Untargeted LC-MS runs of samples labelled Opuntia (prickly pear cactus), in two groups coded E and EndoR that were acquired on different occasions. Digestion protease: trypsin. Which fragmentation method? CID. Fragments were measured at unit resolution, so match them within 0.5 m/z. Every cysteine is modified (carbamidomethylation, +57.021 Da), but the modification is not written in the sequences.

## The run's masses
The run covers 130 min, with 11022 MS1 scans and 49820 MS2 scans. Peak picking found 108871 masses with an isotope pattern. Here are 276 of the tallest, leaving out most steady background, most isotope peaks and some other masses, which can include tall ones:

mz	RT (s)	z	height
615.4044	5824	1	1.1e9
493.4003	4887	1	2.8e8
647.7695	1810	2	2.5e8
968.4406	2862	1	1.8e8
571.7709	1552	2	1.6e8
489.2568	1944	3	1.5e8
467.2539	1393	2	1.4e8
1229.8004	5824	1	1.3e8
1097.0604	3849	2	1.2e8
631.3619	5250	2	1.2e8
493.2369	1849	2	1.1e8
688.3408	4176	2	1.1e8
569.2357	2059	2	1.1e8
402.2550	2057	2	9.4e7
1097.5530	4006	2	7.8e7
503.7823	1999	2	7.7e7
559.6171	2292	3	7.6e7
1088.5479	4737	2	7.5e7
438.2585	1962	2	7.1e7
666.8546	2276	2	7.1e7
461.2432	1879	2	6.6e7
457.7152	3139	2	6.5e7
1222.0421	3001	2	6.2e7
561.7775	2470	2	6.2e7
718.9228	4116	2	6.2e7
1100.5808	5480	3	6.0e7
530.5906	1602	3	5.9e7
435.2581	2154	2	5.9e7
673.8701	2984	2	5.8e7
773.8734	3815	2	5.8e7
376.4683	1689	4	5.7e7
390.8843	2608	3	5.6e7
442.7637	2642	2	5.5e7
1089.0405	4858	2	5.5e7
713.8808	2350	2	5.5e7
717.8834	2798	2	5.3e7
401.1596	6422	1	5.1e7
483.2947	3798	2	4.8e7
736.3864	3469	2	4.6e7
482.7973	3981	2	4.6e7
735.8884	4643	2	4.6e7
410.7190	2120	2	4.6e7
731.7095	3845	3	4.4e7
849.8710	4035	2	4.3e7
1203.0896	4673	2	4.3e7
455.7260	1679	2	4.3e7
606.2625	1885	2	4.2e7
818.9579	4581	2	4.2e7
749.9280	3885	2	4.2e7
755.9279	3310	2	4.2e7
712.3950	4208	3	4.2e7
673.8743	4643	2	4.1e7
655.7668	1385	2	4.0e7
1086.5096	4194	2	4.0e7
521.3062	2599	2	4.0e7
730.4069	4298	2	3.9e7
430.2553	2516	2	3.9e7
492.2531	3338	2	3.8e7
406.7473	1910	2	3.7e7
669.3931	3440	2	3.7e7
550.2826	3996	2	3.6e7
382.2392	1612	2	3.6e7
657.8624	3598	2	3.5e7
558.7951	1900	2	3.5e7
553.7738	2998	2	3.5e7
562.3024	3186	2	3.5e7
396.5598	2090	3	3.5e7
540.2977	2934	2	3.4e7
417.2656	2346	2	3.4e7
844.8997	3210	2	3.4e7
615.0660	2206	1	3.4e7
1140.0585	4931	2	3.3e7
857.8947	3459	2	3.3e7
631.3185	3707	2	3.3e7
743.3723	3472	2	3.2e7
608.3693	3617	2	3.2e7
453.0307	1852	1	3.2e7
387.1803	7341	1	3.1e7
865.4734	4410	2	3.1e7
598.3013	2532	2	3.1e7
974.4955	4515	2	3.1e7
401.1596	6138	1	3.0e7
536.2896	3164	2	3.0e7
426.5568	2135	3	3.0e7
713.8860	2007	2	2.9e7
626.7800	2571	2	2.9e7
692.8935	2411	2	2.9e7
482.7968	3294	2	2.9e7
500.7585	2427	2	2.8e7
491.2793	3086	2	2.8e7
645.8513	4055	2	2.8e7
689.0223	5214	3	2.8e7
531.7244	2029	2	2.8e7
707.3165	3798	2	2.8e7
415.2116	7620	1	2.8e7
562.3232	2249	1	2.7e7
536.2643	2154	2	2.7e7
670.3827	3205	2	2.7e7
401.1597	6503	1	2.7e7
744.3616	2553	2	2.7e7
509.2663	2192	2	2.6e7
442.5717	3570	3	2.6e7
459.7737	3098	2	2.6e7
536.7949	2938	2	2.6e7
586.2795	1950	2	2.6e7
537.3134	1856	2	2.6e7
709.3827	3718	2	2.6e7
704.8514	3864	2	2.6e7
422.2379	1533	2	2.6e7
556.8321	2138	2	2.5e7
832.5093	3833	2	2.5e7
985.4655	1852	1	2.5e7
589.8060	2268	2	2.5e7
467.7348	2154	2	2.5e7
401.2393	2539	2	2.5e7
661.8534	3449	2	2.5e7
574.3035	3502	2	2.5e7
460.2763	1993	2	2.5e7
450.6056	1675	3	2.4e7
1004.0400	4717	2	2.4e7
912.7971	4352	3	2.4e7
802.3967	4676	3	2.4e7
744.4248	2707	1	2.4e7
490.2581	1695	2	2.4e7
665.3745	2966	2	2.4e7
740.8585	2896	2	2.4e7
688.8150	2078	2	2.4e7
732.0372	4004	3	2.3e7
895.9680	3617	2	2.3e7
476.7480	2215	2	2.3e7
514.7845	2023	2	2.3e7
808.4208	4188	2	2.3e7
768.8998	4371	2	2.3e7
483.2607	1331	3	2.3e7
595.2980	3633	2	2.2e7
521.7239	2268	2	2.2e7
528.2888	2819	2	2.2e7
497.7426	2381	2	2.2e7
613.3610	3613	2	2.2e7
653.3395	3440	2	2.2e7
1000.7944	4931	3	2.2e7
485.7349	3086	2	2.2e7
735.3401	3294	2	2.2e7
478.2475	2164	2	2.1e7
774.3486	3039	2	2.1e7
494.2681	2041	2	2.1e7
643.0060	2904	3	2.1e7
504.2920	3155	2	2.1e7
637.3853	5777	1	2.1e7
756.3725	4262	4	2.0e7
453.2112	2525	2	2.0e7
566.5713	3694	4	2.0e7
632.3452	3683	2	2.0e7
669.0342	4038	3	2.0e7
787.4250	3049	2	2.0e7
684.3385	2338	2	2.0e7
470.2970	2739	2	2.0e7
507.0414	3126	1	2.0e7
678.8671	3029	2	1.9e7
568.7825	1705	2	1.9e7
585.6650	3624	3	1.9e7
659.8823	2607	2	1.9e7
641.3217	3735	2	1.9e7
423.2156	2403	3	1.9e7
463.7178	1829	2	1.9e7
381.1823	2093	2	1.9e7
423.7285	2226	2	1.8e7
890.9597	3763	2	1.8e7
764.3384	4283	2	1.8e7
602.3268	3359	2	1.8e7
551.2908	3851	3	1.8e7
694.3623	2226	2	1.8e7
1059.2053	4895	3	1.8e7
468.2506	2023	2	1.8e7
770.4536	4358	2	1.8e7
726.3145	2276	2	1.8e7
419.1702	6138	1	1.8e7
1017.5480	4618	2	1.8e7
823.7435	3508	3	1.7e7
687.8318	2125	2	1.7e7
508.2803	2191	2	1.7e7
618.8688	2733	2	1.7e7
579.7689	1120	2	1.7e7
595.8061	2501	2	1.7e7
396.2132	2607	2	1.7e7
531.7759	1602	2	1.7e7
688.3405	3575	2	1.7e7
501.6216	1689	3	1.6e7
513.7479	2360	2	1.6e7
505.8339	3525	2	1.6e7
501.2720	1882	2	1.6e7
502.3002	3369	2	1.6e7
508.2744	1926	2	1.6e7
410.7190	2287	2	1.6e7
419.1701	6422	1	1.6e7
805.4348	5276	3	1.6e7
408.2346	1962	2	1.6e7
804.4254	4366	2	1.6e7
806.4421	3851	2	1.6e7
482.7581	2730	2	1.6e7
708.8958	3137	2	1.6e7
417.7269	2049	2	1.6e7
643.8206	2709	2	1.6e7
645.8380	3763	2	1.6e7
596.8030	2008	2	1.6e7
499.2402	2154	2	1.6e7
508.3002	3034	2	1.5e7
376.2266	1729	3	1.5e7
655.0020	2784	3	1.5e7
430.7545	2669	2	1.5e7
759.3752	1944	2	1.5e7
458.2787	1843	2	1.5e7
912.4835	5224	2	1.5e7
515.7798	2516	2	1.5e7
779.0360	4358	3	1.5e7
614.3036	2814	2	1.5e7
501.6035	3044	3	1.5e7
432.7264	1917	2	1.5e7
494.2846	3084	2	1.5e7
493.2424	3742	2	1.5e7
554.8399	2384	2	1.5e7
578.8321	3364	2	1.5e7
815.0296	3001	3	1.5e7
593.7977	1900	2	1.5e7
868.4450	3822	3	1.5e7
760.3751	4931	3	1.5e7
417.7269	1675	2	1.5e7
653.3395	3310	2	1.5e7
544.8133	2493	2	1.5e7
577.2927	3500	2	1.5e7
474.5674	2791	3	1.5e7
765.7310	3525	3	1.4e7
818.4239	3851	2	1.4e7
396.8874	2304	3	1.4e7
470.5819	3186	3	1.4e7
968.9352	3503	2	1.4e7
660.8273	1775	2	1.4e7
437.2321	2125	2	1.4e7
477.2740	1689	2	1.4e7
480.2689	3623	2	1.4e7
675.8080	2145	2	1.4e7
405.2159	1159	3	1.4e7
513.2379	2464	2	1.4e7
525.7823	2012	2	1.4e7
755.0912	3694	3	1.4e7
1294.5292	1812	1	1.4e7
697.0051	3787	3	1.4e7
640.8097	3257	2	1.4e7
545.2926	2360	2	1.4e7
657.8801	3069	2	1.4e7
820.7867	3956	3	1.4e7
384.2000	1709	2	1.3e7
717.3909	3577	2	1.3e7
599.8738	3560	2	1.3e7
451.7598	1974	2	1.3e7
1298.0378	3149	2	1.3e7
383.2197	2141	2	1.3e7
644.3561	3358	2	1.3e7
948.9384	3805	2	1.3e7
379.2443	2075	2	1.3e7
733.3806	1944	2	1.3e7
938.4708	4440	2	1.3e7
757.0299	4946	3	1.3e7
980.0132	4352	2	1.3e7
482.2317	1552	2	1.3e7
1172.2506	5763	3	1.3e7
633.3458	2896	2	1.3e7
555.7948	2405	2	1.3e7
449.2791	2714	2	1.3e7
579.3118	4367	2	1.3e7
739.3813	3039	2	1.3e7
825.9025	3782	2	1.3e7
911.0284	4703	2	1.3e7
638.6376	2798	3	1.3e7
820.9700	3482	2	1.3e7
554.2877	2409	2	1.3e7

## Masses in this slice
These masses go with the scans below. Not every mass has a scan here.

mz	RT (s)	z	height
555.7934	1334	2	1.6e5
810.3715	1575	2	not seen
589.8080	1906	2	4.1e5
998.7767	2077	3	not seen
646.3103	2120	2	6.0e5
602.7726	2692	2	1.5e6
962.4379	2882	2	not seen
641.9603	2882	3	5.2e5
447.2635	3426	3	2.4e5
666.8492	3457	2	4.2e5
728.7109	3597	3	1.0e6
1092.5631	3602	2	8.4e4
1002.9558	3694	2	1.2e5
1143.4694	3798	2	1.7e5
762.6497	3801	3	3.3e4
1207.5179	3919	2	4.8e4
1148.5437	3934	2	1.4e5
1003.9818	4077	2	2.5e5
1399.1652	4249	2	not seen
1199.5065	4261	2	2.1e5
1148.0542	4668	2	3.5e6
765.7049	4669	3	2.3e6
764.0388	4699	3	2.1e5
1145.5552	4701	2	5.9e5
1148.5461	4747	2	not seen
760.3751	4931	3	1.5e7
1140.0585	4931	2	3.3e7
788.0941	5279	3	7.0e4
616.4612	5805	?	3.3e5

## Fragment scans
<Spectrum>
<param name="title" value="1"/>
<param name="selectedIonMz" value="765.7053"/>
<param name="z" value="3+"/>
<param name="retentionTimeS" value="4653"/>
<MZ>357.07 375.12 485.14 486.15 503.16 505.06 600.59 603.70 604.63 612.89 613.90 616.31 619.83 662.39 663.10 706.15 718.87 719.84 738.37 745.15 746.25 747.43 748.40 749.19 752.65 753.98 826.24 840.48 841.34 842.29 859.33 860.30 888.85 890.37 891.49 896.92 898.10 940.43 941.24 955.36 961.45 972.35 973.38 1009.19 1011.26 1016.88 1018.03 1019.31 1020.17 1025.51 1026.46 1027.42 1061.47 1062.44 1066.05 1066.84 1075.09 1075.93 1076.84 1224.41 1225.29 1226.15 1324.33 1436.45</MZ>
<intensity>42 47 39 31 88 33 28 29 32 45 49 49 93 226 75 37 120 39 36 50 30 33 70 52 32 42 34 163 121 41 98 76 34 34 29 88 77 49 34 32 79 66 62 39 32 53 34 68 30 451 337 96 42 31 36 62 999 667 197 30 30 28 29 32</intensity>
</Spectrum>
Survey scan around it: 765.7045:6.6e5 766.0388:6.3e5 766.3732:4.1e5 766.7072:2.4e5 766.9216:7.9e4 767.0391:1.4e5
Best hit: LPM[Oxidation]FGCTDASQVLNELQEVK
Certainty: fairly confident
Alternatives: none close
Ions assigned:
357.07  y3-H2O
375.12  y3
485.14  y4-H2O
503.16  y4
505.06  b4
612.89  b11++
616.31  y5
662.39  b12++
718.87  b13++
840.48  b15++
859.33  y7
896.92  b16++
972.35  y8
1009.19  b9
1025.51  b18++
1075.09  b19++
1224.41  b11
1436.45  b13

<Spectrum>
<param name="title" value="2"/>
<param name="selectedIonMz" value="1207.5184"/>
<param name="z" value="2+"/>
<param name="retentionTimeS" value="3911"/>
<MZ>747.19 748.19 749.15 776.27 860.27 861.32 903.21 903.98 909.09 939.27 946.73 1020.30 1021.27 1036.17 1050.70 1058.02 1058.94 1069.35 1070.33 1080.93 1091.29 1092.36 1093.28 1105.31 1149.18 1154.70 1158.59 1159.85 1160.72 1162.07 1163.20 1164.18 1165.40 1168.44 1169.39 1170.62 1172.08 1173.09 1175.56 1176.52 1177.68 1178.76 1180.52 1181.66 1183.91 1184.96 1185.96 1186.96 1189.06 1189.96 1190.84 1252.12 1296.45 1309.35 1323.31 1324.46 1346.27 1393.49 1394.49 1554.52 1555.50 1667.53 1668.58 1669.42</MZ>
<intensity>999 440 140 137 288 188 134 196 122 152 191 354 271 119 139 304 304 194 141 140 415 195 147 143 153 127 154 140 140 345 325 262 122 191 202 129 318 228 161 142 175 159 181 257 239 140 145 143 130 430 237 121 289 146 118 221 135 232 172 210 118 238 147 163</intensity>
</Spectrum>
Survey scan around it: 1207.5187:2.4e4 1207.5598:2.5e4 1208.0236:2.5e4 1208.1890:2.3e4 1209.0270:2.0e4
Best hit: LGEPAETYEDFAACLPAN[Deamidated]ECR
Certainty: fairly confident
Alternatives: none close
Ions assigned:
747.19  y6
748.19  y6 isotope
860.27  y7
861.32  b8
1020.30  y8
1021.27  y8 isotope
1058.02  y18++
1091.29  y9
1092.36  y9 isotope
1105.31  b10
1309.35  y11
1554.52  b14
1555.50  b14 isotope
1667.53  b15
1668.58  b15 isotope

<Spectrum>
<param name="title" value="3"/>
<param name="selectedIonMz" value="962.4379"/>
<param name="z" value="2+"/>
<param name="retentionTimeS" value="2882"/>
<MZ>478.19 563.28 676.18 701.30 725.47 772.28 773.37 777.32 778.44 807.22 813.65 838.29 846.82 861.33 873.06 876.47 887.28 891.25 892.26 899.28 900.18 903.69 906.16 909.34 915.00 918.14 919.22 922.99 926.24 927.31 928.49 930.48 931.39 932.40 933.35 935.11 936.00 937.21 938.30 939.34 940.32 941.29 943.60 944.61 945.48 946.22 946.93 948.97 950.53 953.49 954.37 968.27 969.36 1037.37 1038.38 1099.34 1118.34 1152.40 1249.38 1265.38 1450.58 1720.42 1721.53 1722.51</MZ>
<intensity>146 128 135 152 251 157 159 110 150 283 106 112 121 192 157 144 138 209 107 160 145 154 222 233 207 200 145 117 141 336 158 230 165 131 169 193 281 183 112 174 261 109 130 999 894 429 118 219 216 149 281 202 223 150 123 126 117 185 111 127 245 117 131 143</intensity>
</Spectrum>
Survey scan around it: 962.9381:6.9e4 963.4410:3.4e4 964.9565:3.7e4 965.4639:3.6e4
Best hit: TANDEKLDMVMLEDN[Deamidated]GK
Certainty: fairly confident
Alternatives: none close
Ions assigned:
563.28  y5
676.18  y6
772.28  b7
807.22  y7
876.47  y15++
887.28  b8
906.16  y8
953.49  parent-H2O++
1037.37  y9
1038.38  y9 isotope
1099.34  b10-H2O
1152.40  y10
1265.38  y11

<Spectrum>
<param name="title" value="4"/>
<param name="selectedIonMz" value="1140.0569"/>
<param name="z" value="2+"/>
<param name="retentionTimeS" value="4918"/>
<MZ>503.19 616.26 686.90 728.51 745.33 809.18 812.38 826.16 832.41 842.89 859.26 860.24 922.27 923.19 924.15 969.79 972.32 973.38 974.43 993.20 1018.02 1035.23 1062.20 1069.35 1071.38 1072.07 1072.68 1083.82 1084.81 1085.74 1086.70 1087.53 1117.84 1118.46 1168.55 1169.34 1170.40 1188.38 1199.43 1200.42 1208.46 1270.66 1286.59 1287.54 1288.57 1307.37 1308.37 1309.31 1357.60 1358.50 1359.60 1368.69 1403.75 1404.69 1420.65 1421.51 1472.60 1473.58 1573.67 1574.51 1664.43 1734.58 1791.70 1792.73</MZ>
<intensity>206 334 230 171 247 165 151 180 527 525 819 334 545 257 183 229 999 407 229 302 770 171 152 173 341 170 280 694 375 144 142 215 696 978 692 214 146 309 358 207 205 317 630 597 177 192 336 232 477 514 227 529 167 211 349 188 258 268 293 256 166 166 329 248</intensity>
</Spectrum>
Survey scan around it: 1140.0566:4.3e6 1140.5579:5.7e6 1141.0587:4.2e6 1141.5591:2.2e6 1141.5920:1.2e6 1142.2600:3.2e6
Relative to scan 1, the neutral mass is about 15.99 Da lighter. Recurring here: scan 1's y4, y5, y7 and y8. Moved by the same mass: that scan's b9 to 993.20, b11 to 1208.46, b13 to 1420.65.
Best hit: LPMFGCTDASQVLNELQEVK
Certainty: confident
Alternatives: none close
Ions assigned:
503.19  y4
616.26  y5
745.33  y6
859.26  y7
860.24  y7 isotope
922.27  b8
923.19  b8 isotope
972.32  y8
973.38  y8 isotope
993.20  b9
1035.23  y18++
1062.20  b10-H2O
1071.38  y9
1083.82  y19++
1199.43  y10
1200.42  y10 isotope
1208.46  b11
1286.59  y11
1287.54  y11 isotope
1307.37  b12
1357.60  y12
1420.65  b13
1421.51  b13 isotope
1472.60  y13
1473.58  y13 isotope
1573.67  y14
1574.51  y14 isotope

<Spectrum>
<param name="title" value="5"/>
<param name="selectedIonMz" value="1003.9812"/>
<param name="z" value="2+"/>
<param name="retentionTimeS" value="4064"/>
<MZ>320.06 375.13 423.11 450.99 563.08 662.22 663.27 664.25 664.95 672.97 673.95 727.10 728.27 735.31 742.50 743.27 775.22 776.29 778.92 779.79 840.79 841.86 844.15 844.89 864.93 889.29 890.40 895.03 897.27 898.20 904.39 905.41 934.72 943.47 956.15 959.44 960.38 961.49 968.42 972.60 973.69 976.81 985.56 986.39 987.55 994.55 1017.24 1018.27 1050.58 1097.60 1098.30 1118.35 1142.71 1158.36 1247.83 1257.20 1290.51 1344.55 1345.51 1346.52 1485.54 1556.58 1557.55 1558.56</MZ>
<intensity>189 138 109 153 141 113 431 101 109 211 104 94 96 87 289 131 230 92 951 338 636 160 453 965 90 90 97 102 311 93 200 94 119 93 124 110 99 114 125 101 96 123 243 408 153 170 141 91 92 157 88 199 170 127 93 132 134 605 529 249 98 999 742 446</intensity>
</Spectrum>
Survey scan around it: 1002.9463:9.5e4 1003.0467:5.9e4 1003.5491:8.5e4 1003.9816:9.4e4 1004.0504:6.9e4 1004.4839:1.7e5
Best hit: YGVMPDPETLEIVNCAAK
Certainty: confident
Alternatives: none close
Ions assigned:
320.06  b3
423.11  a4
450.99  b4
563.08  y5
662.22  y6
663.27  b6
664.25  b6 isotope
672.97  y12++
775.22  y7
776.29  y7 isotope
778.92  y14++
844.89  y15++
889.29  b8
904.39  y8
905.41  y8 isotope
1017.24  y9
1018.27  y9 isotope
1118.35  y10
1344.55  y12
1556.58  y14
1557.55  y14 isotope

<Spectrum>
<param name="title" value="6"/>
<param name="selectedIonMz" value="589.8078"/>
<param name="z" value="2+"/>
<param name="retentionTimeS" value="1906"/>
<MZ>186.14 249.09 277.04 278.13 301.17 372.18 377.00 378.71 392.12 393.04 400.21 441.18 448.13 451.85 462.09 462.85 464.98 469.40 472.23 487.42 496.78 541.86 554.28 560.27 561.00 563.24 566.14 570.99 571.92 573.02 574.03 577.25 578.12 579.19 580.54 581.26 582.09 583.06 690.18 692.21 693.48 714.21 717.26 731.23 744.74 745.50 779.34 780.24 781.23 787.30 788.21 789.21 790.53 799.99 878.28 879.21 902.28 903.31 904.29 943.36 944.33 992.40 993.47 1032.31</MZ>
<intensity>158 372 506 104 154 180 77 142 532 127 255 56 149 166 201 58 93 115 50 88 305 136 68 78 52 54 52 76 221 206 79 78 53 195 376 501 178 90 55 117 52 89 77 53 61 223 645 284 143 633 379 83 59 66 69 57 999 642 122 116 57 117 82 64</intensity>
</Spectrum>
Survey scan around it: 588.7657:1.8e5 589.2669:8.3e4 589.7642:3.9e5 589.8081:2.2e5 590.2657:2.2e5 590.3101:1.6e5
Best hit: VSNVSLMATEK
Certainty: confident
Alternatives: none close
Ions assigned:
301.17  b3
372.18  a4
377.00  y3
400.21  b4
448.13  y4
496.78  y9++
579.19  y5
580.54  parent-H2O++
692.21  y6
714.21  b7-NH3
731.23  b7
779.34  y7
780.24  y7 isotope
878.28  y8
992.40  y9
993.47  y9 isotope
1032.31  b10

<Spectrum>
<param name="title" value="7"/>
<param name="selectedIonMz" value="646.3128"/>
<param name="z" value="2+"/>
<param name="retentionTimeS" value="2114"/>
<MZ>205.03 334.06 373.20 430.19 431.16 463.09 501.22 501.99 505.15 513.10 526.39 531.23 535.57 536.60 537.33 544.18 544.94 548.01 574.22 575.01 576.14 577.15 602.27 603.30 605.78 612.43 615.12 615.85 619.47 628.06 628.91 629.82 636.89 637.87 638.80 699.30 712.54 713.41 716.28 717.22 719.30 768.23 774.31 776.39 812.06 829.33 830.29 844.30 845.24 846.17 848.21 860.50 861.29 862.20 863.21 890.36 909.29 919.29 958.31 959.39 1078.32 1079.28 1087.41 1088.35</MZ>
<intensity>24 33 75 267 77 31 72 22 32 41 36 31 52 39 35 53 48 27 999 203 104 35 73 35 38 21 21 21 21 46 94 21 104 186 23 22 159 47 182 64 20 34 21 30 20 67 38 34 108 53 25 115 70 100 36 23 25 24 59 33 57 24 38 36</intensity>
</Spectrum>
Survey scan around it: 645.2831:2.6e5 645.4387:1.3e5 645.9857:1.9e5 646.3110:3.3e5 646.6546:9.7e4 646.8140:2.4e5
Best hit: GFEELNTAGPEK
Certainty: confident
Alternatives: none close
Ions assigned:
205.03  b2
334.06  b3
373.20  y3
430.19  y4
431.16  y4 isotope
463.09  b4
501.22  y5
544.18  y10++
602.27  y6
603.30  y6 isotope
699.30  y7-NH3
716.28  y7
717.22  y7 isotope
774.31  b7-NH3
829.33  y8
830.29  y8 isotope
844.30  b8-H2O
845.24  b8-NH3
846.17  b8-NH3 isotope
862.20  b8
863.21  b8 isotope
919.29  b9
1087.41  y10

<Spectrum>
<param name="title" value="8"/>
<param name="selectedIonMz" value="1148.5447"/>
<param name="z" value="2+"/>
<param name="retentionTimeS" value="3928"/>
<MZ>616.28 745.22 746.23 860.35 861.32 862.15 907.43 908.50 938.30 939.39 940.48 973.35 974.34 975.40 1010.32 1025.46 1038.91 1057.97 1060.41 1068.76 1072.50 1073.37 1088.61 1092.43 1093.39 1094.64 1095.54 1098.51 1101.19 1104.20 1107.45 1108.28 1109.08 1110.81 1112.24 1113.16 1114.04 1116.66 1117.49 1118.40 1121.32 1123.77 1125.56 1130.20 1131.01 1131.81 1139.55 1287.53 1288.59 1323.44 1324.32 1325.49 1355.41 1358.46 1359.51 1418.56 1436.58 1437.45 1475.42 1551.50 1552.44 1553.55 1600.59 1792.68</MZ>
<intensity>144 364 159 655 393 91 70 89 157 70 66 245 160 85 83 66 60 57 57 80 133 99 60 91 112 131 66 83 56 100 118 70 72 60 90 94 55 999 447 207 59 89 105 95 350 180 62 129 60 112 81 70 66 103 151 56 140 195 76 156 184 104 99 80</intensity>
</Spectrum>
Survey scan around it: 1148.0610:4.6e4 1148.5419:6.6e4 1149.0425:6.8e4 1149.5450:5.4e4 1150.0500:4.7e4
Compared with scan 4, the neutral mass is about 16.98 Da heavier. Shared peaks include that scan's y5 and y6. Shifted by that mass, divided by the ion's charge: scan 4's y19++ to 1092.43.
Best hit: LPM[Oxidation]FGCTDASQVLN[Deamidated]ELQEVK
Certainty: leaning
Alternatives: LPM[Oxidation]FGCTDASQVLNELQ[Deamidated]EVK (doubtful)
Ions assigned for the leading candidate:
616.28  y5
745.22  y6
746.23  y6 isotope
860.35  y7
861.32  y7 isotope
938.30  b8
939.39  b8 isotope
973.35  y8
974.34  y8 isotope
1072.50  y9
1073.37  y9 isotope
1092.43  y19++
1139.55  parent-H2O++
1287.53  y11
1288.59  y11 isotope
1323.44  b12
1324.32  b12 isotope
1418.56  b13-H2O
1436.58  b13
1551.50  b14
1552.44  b14 isotope

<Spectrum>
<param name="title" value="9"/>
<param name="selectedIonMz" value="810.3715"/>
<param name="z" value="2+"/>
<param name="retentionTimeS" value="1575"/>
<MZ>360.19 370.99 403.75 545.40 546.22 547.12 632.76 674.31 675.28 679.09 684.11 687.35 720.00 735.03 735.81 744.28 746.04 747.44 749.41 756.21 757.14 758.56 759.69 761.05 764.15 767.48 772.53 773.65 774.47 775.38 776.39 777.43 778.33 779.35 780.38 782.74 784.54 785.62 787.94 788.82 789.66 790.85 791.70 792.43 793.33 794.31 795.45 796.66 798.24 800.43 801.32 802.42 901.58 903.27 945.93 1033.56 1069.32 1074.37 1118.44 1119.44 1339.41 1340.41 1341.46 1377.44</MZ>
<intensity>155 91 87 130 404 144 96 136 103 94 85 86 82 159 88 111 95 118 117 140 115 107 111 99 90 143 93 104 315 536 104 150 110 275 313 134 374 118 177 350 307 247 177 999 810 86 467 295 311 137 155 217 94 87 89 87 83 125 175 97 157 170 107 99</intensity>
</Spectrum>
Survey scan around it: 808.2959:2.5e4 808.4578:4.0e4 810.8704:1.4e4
Best hit: NQQMSQQTQWQGR
Certainty: confident
Alternatives: none close
Ions assigned:
360.19  y3
370.99  b3
546.22  y4
547.12  y4 isotope
674.31  y5
775.38  y6
776.39  y6 isotope
801.32  parent-H2O++
903.27  y7
1074.37  b9
1118.44  y9
1119.44  y9 isotope
1377.44  y11

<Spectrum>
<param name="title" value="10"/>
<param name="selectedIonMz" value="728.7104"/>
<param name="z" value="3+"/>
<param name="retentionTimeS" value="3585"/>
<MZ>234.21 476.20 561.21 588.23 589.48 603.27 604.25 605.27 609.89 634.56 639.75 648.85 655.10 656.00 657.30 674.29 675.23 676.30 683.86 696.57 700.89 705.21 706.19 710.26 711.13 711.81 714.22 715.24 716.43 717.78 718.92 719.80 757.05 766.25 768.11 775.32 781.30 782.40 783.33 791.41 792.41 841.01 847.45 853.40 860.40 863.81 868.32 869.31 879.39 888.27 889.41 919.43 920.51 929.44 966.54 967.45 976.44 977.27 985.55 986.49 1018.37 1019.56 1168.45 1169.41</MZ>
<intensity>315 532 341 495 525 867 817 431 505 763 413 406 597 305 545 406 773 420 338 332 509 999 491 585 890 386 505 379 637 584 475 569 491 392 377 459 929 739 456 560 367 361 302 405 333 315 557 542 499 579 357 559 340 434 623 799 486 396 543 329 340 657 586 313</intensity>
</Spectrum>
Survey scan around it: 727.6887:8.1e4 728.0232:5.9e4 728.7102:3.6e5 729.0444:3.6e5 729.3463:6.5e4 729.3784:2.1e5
Best hit: LKDFVATLQSDSFQQEISK
Certainty: confident
Alternatives: none close
Ions assigned:
234.21  y2
476.20  y4
603.27  b5
604.25  y5
605.27  y5 isotope
609.89  b11++
648.85  y11++
674.29  b6
705.21  y12++
775.32  b7
841.01  y15++
879.39  y7
919.43  b16++
966.54  y8
976.44  b17++
1019.56  b18++
1168.45  y10
1169.41  y10 isotope

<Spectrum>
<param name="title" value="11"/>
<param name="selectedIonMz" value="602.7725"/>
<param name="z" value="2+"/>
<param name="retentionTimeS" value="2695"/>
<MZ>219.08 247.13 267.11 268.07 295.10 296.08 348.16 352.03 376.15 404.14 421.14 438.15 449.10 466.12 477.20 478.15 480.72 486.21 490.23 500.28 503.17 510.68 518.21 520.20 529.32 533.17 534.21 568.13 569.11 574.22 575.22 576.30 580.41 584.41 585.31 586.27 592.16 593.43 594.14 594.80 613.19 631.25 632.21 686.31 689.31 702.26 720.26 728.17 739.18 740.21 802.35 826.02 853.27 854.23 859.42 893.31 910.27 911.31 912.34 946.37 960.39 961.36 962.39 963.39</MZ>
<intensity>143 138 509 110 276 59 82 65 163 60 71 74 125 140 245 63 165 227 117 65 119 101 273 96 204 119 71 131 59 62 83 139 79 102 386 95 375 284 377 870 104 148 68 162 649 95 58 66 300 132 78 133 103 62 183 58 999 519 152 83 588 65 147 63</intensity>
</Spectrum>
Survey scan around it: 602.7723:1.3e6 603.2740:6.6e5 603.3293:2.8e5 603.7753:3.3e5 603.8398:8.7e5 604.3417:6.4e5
Best hit: FFGNFDTSNR
Certainty: confident
Alternatives: none close
Ions assigned:
267.11  a2
295.10  b2
352.03  b3
376.15  y3
438.15  a4
449.10  b4-NH3
466.12  b4
477.20  y4
478.15  y4 isotope
529.32  y9++
574.22  y5-H2O
592.16  y5
594.14  parent-H2O++
613.19  b5
728.17  b6
739.18  y6
740.21  y6 isotope
853.27  y7
854.23  y7 isotope
893.31  y8-NH3
910.27  y8
911.31  y8 isotope

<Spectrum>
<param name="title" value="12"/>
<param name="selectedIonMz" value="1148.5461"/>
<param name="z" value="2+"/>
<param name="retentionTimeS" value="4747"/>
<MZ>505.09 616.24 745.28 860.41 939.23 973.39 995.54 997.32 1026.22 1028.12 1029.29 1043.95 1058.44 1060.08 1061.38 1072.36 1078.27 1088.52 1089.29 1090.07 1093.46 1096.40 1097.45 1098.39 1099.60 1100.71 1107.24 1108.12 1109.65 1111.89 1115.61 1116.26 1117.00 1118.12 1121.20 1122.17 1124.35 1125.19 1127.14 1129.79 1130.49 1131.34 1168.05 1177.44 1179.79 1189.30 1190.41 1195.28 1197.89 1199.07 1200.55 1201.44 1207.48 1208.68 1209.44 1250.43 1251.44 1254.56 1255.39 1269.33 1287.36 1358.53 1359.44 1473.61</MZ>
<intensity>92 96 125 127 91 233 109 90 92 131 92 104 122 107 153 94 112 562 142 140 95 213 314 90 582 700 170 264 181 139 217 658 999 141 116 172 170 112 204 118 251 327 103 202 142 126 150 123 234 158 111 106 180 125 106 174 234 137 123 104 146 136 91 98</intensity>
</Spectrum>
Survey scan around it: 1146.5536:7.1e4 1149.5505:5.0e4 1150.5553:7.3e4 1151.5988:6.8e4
Best hit: LPM[Oxidation]FGCTDASQVLN[Deamidated]ELQEVK
Certainty: fairly confident
Alternatives: none close
Ions assigned:
505.09  b4
616.24  y5
745.28  y6
860.41  y7
973.39  y8
1096.40  b10
1200.55  y10
1201.44  y10 isotope
1207.48  b11-NH3
1208.68  b11-NH3 isotope
1358.53  y12
1359.44  y12 isotope
1473.61  y13

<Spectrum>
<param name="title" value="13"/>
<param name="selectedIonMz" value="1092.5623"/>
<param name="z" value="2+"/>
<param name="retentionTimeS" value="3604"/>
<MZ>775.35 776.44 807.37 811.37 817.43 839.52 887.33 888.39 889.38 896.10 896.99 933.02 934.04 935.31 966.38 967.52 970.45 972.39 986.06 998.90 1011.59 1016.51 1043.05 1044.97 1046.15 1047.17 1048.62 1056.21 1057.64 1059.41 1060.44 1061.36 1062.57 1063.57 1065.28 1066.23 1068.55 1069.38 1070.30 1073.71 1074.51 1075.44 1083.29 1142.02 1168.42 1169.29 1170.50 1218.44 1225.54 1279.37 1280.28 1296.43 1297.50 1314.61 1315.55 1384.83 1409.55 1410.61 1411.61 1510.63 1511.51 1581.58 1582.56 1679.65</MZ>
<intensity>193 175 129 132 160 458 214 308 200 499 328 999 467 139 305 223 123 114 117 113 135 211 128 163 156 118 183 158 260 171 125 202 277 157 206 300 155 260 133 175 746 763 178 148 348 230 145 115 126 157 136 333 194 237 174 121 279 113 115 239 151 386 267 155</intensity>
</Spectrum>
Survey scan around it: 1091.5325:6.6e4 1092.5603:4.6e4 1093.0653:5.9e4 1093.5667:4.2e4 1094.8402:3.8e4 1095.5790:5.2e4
Same neutral mass as scan 10, at another charge and at about the same time. The peaks in common include that scan's b7, y8 and y10.
Best hit: LKDFVATLQSDSFQQEISK
Certainty: fairly confident
Alternatives: none close
Ions assigned:
775.35  b7
888.39  b8
889.38  b8 isotope
966.38  y8
967.52  y8 isotope
1016.51  b9
1168.42  y10
1169.29  y10 isotope
1218.44  b11
1296.43  y11
1297.50  y11 isotope
1409.55  y12
1410.61  y12 isotope
1510.63  y13
1511.51  y13 isotope
1581.58  y14
1582.56  y14 isotope

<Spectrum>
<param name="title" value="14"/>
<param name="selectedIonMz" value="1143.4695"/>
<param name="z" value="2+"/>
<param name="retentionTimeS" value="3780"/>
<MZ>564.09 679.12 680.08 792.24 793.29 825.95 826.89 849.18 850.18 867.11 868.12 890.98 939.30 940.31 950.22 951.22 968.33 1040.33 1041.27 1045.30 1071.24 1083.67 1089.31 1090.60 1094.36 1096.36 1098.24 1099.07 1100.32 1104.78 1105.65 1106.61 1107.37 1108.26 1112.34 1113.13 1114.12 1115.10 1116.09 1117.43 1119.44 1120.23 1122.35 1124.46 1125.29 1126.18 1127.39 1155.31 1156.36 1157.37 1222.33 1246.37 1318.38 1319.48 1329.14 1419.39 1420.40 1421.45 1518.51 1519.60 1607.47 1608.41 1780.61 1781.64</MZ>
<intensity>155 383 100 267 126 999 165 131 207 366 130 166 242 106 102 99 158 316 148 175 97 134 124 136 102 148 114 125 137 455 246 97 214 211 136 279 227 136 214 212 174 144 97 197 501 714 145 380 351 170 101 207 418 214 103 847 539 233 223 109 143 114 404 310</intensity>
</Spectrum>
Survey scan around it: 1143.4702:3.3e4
Best hit: CGDFCQVTYDTFIDDQSSK
Certainty: confident
Alternatives: none close
Ions assigned:
564.09  y5
679.12  y6
680.08  y6 isotope
792.24  y7
793.29  y7 isotope
849.18  b7-H2O
850.18  b7-NH3
867.11  b7
868.12  b7 isotope
939.30  y8
940.31  y8 isotope
950.22  b8-H2O
968.33  b8 or y16-H2O++
1040.33  y9
1041.27  y9 isotope
1155.31  y10
1156.36  y10 isotope
1246.37  b10
1318.38  y11
1319.48  y11 isotope
1419.39  y12
1420.40  y12 isotope
1518.51  y13
1519.60  y13 isotope
1607.47  b13
1608.41  b13 isotope

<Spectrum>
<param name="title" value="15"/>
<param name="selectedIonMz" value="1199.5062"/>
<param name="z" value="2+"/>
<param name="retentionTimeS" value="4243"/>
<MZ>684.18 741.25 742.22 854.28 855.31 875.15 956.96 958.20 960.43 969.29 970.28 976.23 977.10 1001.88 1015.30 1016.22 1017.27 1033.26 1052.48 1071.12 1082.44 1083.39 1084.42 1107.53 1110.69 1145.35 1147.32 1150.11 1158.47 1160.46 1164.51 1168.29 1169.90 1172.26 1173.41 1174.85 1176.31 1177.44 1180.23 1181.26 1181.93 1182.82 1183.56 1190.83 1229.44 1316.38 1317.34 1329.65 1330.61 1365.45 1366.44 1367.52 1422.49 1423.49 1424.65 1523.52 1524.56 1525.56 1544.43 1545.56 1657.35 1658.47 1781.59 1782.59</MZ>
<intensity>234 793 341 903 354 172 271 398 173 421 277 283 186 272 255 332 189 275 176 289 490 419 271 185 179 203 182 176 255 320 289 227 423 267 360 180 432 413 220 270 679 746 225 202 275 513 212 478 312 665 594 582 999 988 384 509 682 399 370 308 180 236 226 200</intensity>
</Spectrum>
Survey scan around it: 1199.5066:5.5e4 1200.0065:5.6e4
Best hit: WADEDEETGPADLDLGGMDFSK
Certainty: fairly confident
Alternatives: none close
Ions assigned:
684.18  y6
741.25  y7
742.22  y7 isotope
854.28  y8
855.31  y8 isotope
875.15  b7
958.20  b8-H2O
969.29  y9
970.28  y9 isotope
976.23  b8
977.10  b8 isotope
1015.30  b9-H2O
1033.26  b9
1071.12  y20++
1082.44  y10
1083.39  y10 isotope
1316.38  b12
1317.34  b12 isotope
1365.45  y13
1366.44  y13 isotope
1422.49  y14
1423.49  y14 isotope
1523.52  y15
1544.43  b14
1545.56  b14 isotope
1781.59  y17
1782.59  y17 isotope

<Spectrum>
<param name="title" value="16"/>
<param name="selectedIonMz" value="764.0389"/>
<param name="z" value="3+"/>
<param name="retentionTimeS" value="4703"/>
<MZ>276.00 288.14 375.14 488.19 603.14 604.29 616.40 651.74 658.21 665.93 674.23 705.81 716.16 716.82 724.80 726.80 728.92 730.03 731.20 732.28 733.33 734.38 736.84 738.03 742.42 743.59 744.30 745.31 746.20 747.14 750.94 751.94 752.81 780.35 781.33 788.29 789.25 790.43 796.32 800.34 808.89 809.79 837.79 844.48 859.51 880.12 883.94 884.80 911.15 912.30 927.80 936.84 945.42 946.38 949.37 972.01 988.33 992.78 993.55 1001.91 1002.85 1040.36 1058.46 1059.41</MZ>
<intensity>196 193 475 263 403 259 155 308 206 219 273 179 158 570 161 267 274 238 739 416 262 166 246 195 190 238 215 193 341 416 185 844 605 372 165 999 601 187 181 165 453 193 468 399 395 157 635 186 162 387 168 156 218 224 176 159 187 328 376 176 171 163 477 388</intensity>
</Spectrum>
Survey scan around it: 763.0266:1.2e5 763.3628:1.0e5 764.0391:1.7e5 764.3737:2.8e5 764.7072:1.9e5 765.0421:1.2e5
Best hit: FQVPGEMEAEIAEAGGADSLLR
Certainty: confident
Alternatives: none close
Ions assigned:
276.00  b2
288.14  y2
375.14  b3
488.19  y4
603.14  y5
616.40  b11++
651.74  b12++ or y13++
658.21  b6
674.23  y6
716.82  b13++
731.20  y7
732.28  y7 isotope
751.94  b14++
780.35  b15++
788.29  y8
808.89  b16++
844.48  b17++
859.51  y9
945.42  b19++
988.33  y10
1001.91  b20++
1058.46  b21++

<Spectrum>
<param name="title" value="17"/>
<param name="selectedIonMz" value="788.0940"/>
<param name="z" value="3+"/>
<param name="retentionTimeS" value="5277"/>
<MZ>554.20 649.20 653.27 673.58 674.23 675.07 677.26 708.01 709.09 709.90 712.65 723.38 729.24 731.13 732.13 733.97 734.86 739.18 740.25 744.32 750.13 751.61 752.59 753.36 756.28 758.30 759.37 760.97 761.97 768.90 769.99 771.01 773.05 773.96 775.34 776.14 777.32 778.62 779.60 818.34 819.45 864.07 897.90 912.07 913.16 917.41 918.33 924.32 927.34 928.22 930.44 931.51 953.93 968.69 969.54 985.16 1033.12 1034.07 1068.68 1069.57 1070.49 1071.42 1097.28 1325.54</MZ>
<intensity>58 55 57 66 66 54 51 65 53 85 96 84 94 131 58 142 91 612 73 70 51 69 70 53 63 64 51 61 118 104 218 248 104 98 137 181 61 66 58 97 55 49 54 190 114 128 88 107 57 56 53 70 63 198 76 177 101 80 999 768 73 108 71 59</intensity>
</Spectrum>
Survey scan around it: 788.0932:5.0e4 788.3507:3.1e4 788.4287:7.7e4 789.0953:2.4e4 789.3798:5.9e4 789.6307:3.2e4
Best hit: LIAELNEILAHEVVDEAGLWK
Certainty: confident
Alternatives: none close
Ions assigned:
677.26  y12++
723.38  b13++
733.97  y13++
773.05  b14++
818.34  y7
819.45  y7 isotope
912.07  y16++
917.41  y8
918.33  y8 isotope
968.69  y17++
1033.12  y18++
1068.68  y19++

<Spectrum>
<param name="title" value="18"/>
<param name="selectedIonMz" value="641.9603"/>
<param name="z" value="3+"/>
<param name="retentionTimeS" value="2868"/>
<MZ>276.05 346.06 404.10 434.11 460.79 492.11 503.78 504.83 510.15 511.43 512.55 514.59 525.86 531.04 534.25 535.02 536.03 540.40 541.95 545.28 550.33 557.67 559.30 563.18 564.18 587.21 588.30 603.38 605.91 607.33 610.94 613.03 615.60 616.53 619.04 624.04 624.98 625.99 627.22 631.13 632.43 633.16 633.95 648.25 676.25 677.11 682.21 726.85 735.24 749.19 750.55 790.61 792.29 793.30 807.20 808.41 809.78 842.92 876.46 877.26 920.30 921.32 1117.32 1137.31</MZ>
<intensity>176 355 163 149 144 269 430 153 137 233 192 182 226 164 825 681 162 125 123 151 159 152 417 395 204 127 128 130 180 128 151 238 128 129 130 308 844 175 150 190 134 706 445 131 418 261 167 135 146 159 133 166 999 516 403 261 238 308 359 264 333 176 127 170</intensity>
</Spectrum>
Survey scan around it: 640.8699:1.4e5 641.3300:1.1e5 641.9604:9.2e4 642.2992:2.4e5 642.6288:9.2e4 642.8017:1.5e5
The same neutral mass as scan 3, at another charge and at about the same time. Recurring here: that scan's y5, y6, y7 and y15++.
Best hit: TANDEKLDMVMLEDN[Deamidated]GK
Certainty: fairly confident
Alternatives: none close
Ions assigned:
404.10  y7++
434.11  y4
510.15  b9++ or y9-H2O++
531.04  b5
550.33  b10-H2O++
559.30  b10++
563.18  y5
624.98  b11++
633.16  y11++
676.25  y6
807.20  y7
876.46  y15++
1117.32  b10

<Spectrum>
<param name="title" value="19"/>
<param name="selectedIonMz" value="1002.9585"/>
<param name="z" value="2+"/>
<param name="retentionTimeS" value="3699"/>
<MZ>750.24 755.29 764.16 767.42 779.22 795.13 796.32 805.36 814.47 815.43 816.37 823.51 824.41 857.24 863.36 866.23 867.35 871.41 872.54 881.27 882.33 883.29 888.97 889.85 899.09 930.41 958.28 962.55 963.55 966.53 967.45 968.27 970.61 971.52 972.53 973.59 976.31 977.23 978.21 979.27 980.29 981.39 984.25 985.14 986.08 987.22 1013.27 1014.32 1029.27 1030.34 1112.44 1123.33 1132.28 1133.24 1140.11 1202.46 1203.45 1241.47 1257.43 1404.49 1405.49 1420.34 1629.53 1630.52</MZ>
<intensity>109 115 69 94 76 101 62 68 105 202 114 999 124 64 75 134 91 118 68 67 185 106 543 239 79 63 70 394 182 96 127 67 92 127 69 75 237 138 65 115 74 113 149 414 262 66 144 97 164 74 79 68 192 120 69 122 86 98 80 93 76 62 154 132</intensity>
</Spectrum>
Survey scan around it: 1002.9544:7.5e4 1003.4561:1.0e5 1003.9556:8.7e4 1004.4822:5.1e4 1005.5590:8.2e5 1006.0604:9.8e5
Best hit: VEMPGAYEVFSSEM[Oxidation]TVGR
Certainty: leaning
Alternatives: VEM[Oxidation]PGAYEVFSSEMTVGR (doubtful)
Ions assigned for the leading candidate:
795.13  y7
796.32  y7 isotope
823.51  y15++
882.33  y8
883.29  y8 isotope
888.97  y16++
958.28  b9-H2O
976.31  b9
977.23  b9 isotope
1029.27  y9
1030.34  y9 isotope
1123.33  b10
1257.43  y11

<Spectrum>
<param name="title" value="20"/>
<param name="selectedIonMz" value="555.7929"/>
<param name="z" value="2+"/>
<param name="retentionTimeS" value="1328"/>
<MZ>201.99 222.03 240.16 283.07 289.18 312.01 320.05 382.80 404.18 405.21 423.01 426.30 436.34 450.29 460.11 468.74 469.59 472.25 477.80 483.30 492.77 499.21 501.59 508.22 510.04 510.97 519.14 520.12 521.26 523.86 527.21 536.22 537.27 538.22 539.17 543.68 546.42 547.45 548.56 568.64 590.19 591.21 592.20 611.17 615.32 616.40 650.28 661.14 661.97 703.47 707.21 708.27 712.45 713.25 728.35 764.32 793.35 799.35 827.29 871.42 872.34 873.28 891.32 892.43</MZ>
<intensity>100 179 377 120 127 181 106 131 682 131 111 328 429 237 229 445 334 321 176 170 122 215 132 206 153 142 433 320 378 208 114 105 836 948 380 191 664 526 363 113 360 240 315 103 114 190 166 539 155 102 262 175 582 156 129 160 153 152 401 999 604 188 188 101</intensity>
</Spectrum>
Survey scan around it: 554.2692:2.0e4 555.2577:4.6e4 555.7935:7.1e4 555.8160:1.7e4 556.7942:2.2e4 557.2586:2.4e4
Best hit: [Gln->pyro-Glu]-QKPLAADAGEK
Certainty: confident
Alternatives: none close
Ions assigned:
222.03  b2-H2O
240.16  b2
320.05  b3-NH3
404.18  y4
405.21  y4 isotope
436.34  y9++
450.29  b4
519.14  y5
521.26  b5
546.42  parent-H2O++
590.19  y6
592.20  b6
661.14  y7
661.97  y7 isotope
707.21  b7
871.42  y9
872.34  y9 isotope

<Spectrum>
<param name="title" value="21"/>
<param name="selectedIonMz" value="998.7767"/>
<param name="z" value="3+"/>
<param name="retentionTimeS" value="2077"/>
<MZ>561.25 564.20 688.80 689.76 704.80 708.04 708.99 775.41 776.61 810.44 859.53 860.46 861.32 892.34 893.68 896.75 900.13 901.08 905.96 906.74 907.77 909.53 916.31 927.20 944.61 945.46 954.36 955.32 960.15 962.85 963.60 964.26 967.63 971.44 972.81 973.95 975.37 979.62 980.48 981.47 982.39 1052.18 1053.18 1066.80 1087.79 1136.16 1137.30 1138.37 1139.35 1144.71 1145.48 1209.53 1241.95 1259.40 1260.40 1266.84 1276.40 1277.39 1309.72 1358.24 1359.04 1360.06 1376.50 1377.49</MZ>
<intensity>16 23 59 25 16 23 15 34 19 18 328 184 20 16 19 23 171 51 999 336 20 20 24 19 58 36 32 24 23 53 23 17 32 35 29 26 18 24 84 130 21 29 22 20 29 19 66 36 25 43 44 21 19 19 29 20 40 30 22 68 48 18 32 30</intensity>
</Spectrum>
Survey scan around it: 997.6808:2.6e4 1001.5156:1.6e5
Best hit: DYPSNENANTGLPANQGEEGEGGKPYER as its M+1 isotope
Certainty: leaning
Alternatives: none close
Ions assigned:
564.20  y4
775.41  y14++
859.53  y16++
900.13  y26-H2O+++ or y26-NH3+++
905.96  y26+++
944.61  y18++
1052.18  y20++
1144.71  y22++
1145.48  b11-H2O
1276.40  b12
1277.39  b12 isotope
1309.72  y25++
1358.24  y26++

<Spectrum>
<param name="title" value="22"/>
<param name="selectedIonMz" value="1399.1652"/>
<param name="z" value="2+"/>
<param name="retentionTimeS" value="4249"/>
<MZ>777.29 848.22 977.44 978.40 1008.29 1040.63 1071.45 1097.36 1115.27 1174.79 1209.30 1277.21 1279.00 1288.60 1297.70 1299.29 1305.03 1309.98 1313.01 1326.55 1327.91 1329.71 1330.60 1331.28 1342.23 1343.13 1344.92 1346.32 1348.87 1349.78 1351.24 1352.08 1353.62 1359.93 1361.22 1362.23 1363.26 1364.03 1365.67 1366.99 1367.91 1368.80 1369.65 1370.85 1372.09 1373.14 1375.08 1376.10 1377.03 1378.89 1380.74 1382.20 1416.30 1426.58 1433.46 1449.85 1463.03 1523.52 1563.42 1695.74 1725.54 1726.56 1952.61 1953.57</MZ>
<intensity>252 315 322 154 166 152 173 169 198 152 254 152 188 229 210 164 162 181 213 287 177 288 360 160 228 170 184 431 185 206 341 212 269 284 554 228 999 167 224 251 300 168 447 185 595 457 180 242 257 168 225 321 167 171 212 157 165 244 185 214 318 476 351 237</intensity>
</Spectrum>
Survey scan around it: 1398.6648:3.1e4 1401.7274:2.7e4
Best hit: ISSLESQVKVYEEQAQ[Deamidated]EASEVAESR
Certainty: doubtful
Alternatives: ISSLESQVKVYEEQ[Deamidated]AQEASEVAESR (doubtful); ISSLESQVKVYEEQAQEASEVAESR as its M+1 isotope (doubtful)
Ions assigned for the leading candidate:
777.29  y7
848.22  y8
977.44  y9 or y17++
1071.45  b10
1299.29  y23++
1563.42  y14
1726.56  y15

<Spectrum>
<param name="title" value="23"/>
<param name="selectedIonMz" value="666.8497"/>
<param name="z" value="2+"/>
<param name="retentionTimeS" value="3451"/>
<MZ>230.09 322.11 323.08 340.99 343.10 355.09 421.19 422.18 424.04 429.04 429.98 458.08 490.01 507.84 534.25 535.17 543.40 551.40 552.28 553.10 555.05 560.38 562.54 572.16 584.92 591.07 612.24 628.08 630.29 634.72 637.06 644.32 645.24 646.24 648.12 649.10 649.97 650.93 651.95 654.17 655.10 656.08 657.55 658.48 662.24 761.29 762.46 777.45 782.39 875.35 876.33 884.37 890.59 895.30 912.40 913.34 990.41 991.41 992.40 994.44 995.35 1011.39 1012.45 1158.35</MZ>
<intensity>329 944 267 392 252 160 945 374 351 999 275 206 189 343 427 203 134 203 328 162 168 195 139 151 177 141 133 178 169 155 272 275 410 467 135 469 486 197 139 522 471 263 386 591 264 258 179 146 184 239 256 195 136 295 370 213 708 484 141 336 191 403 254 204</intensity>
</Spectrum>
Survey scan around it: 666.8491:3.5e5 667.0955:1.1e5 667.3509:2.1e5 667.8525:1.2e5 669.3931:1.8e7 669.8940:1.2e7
Best hit: DNIDNVQIVFR
Certainty: confident
Alternatives: none close
Ions assigned:
230.09  b2
322.11  y2
343.10  b3
421.19  y3
422.18  y3 isotope
458.08  b4
534.25  y4
535.17  y4 isotope
552.28  y9++
555.05  b5-NH3
572.16  b5
654.17  b6-NH3
657.55  parent-H2O++
662.24  y5
761.29  y6
875.35  y7
884.37  a8
895.30  b8-NH3
912.40  b8
913.34  b8 isotope
990.41  y8
991.41  y8 isotope
994.44  b9-NH3
995.35  b9-NH3 isotope
1011.39  b9
1012.45  b9 isotope

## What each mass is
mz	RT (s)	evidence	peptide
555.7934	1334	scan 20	[Gln->pyro-Glu]-QKPLAADAGEK
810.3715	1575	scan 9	NQQMSQQTQWQGR
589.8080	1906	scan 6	VSNVSLMATEK
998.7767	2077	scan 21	DYPSNENANTGLPANQGEEGEGGKPYER as its M+1 isotope (uncertain)
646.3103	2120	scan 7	GFEELNTAGPEK
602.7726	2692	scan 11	FFGNFDTSNR
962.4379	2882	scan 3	TANDEKLDMVMLEDN[Deamidated]GK
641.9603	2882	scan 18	TANDEKLDMVMLEDN[Deamidated]GK
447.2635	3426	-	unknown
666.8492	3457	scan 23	DNIDNVQIVFR
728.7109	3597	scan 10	LKDFVATLQSDSFQQEISK
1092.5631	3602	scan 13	LKDFVATLQSDSFQQEISK
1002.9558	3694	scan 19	VEMPGAYEVFSSEM[Oxidation]TVGR (site uncertain)
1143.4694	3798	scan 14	CGDFCQVTYDTFIDDQSSK
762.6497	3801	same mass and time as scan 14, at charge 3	CGDFCQVTYDTFIDDQSSK
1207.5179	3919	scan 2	LGEPAETYEDFAACLPAN[Deamidated]ECR
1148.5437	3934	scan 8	LPM[Oxidation]FGCTDASQVLN[Deamidated]ELQEVK (uncertain)
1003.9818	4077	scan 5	YGVMPDPETLEIVNCAAK
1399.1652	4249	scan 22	ISSLESQVKVYEEQAQ[Deamidated]EASEVAESR (only a guess)
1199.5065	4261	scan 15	WADEDEETGPADLDLGGMDFSK
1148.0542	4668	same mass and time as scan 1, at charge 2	LPM[Oxidation]FGCTDASQVLNELQEVK
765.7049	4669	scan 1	LPM[Oxidation]FGCTDASQVLNELQEVK
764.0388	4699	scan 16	FQVPGEMEAEIAEAGGADSLLR
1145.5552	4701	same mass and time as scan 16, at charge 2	FQVPGEMEAEIAEAGGADSLLR
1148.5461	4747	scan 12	LPM[Oxidation]FGCTDASQVLN[Deamidated]ELQEVK
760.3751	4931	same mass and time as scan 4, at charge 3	LPMFGCTDASQVLNELQEVK
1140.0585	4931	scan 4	LPMFGCTDASQVLNELQEVK
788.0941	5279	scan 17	LIAELNEILAHEVVDEAGLWK
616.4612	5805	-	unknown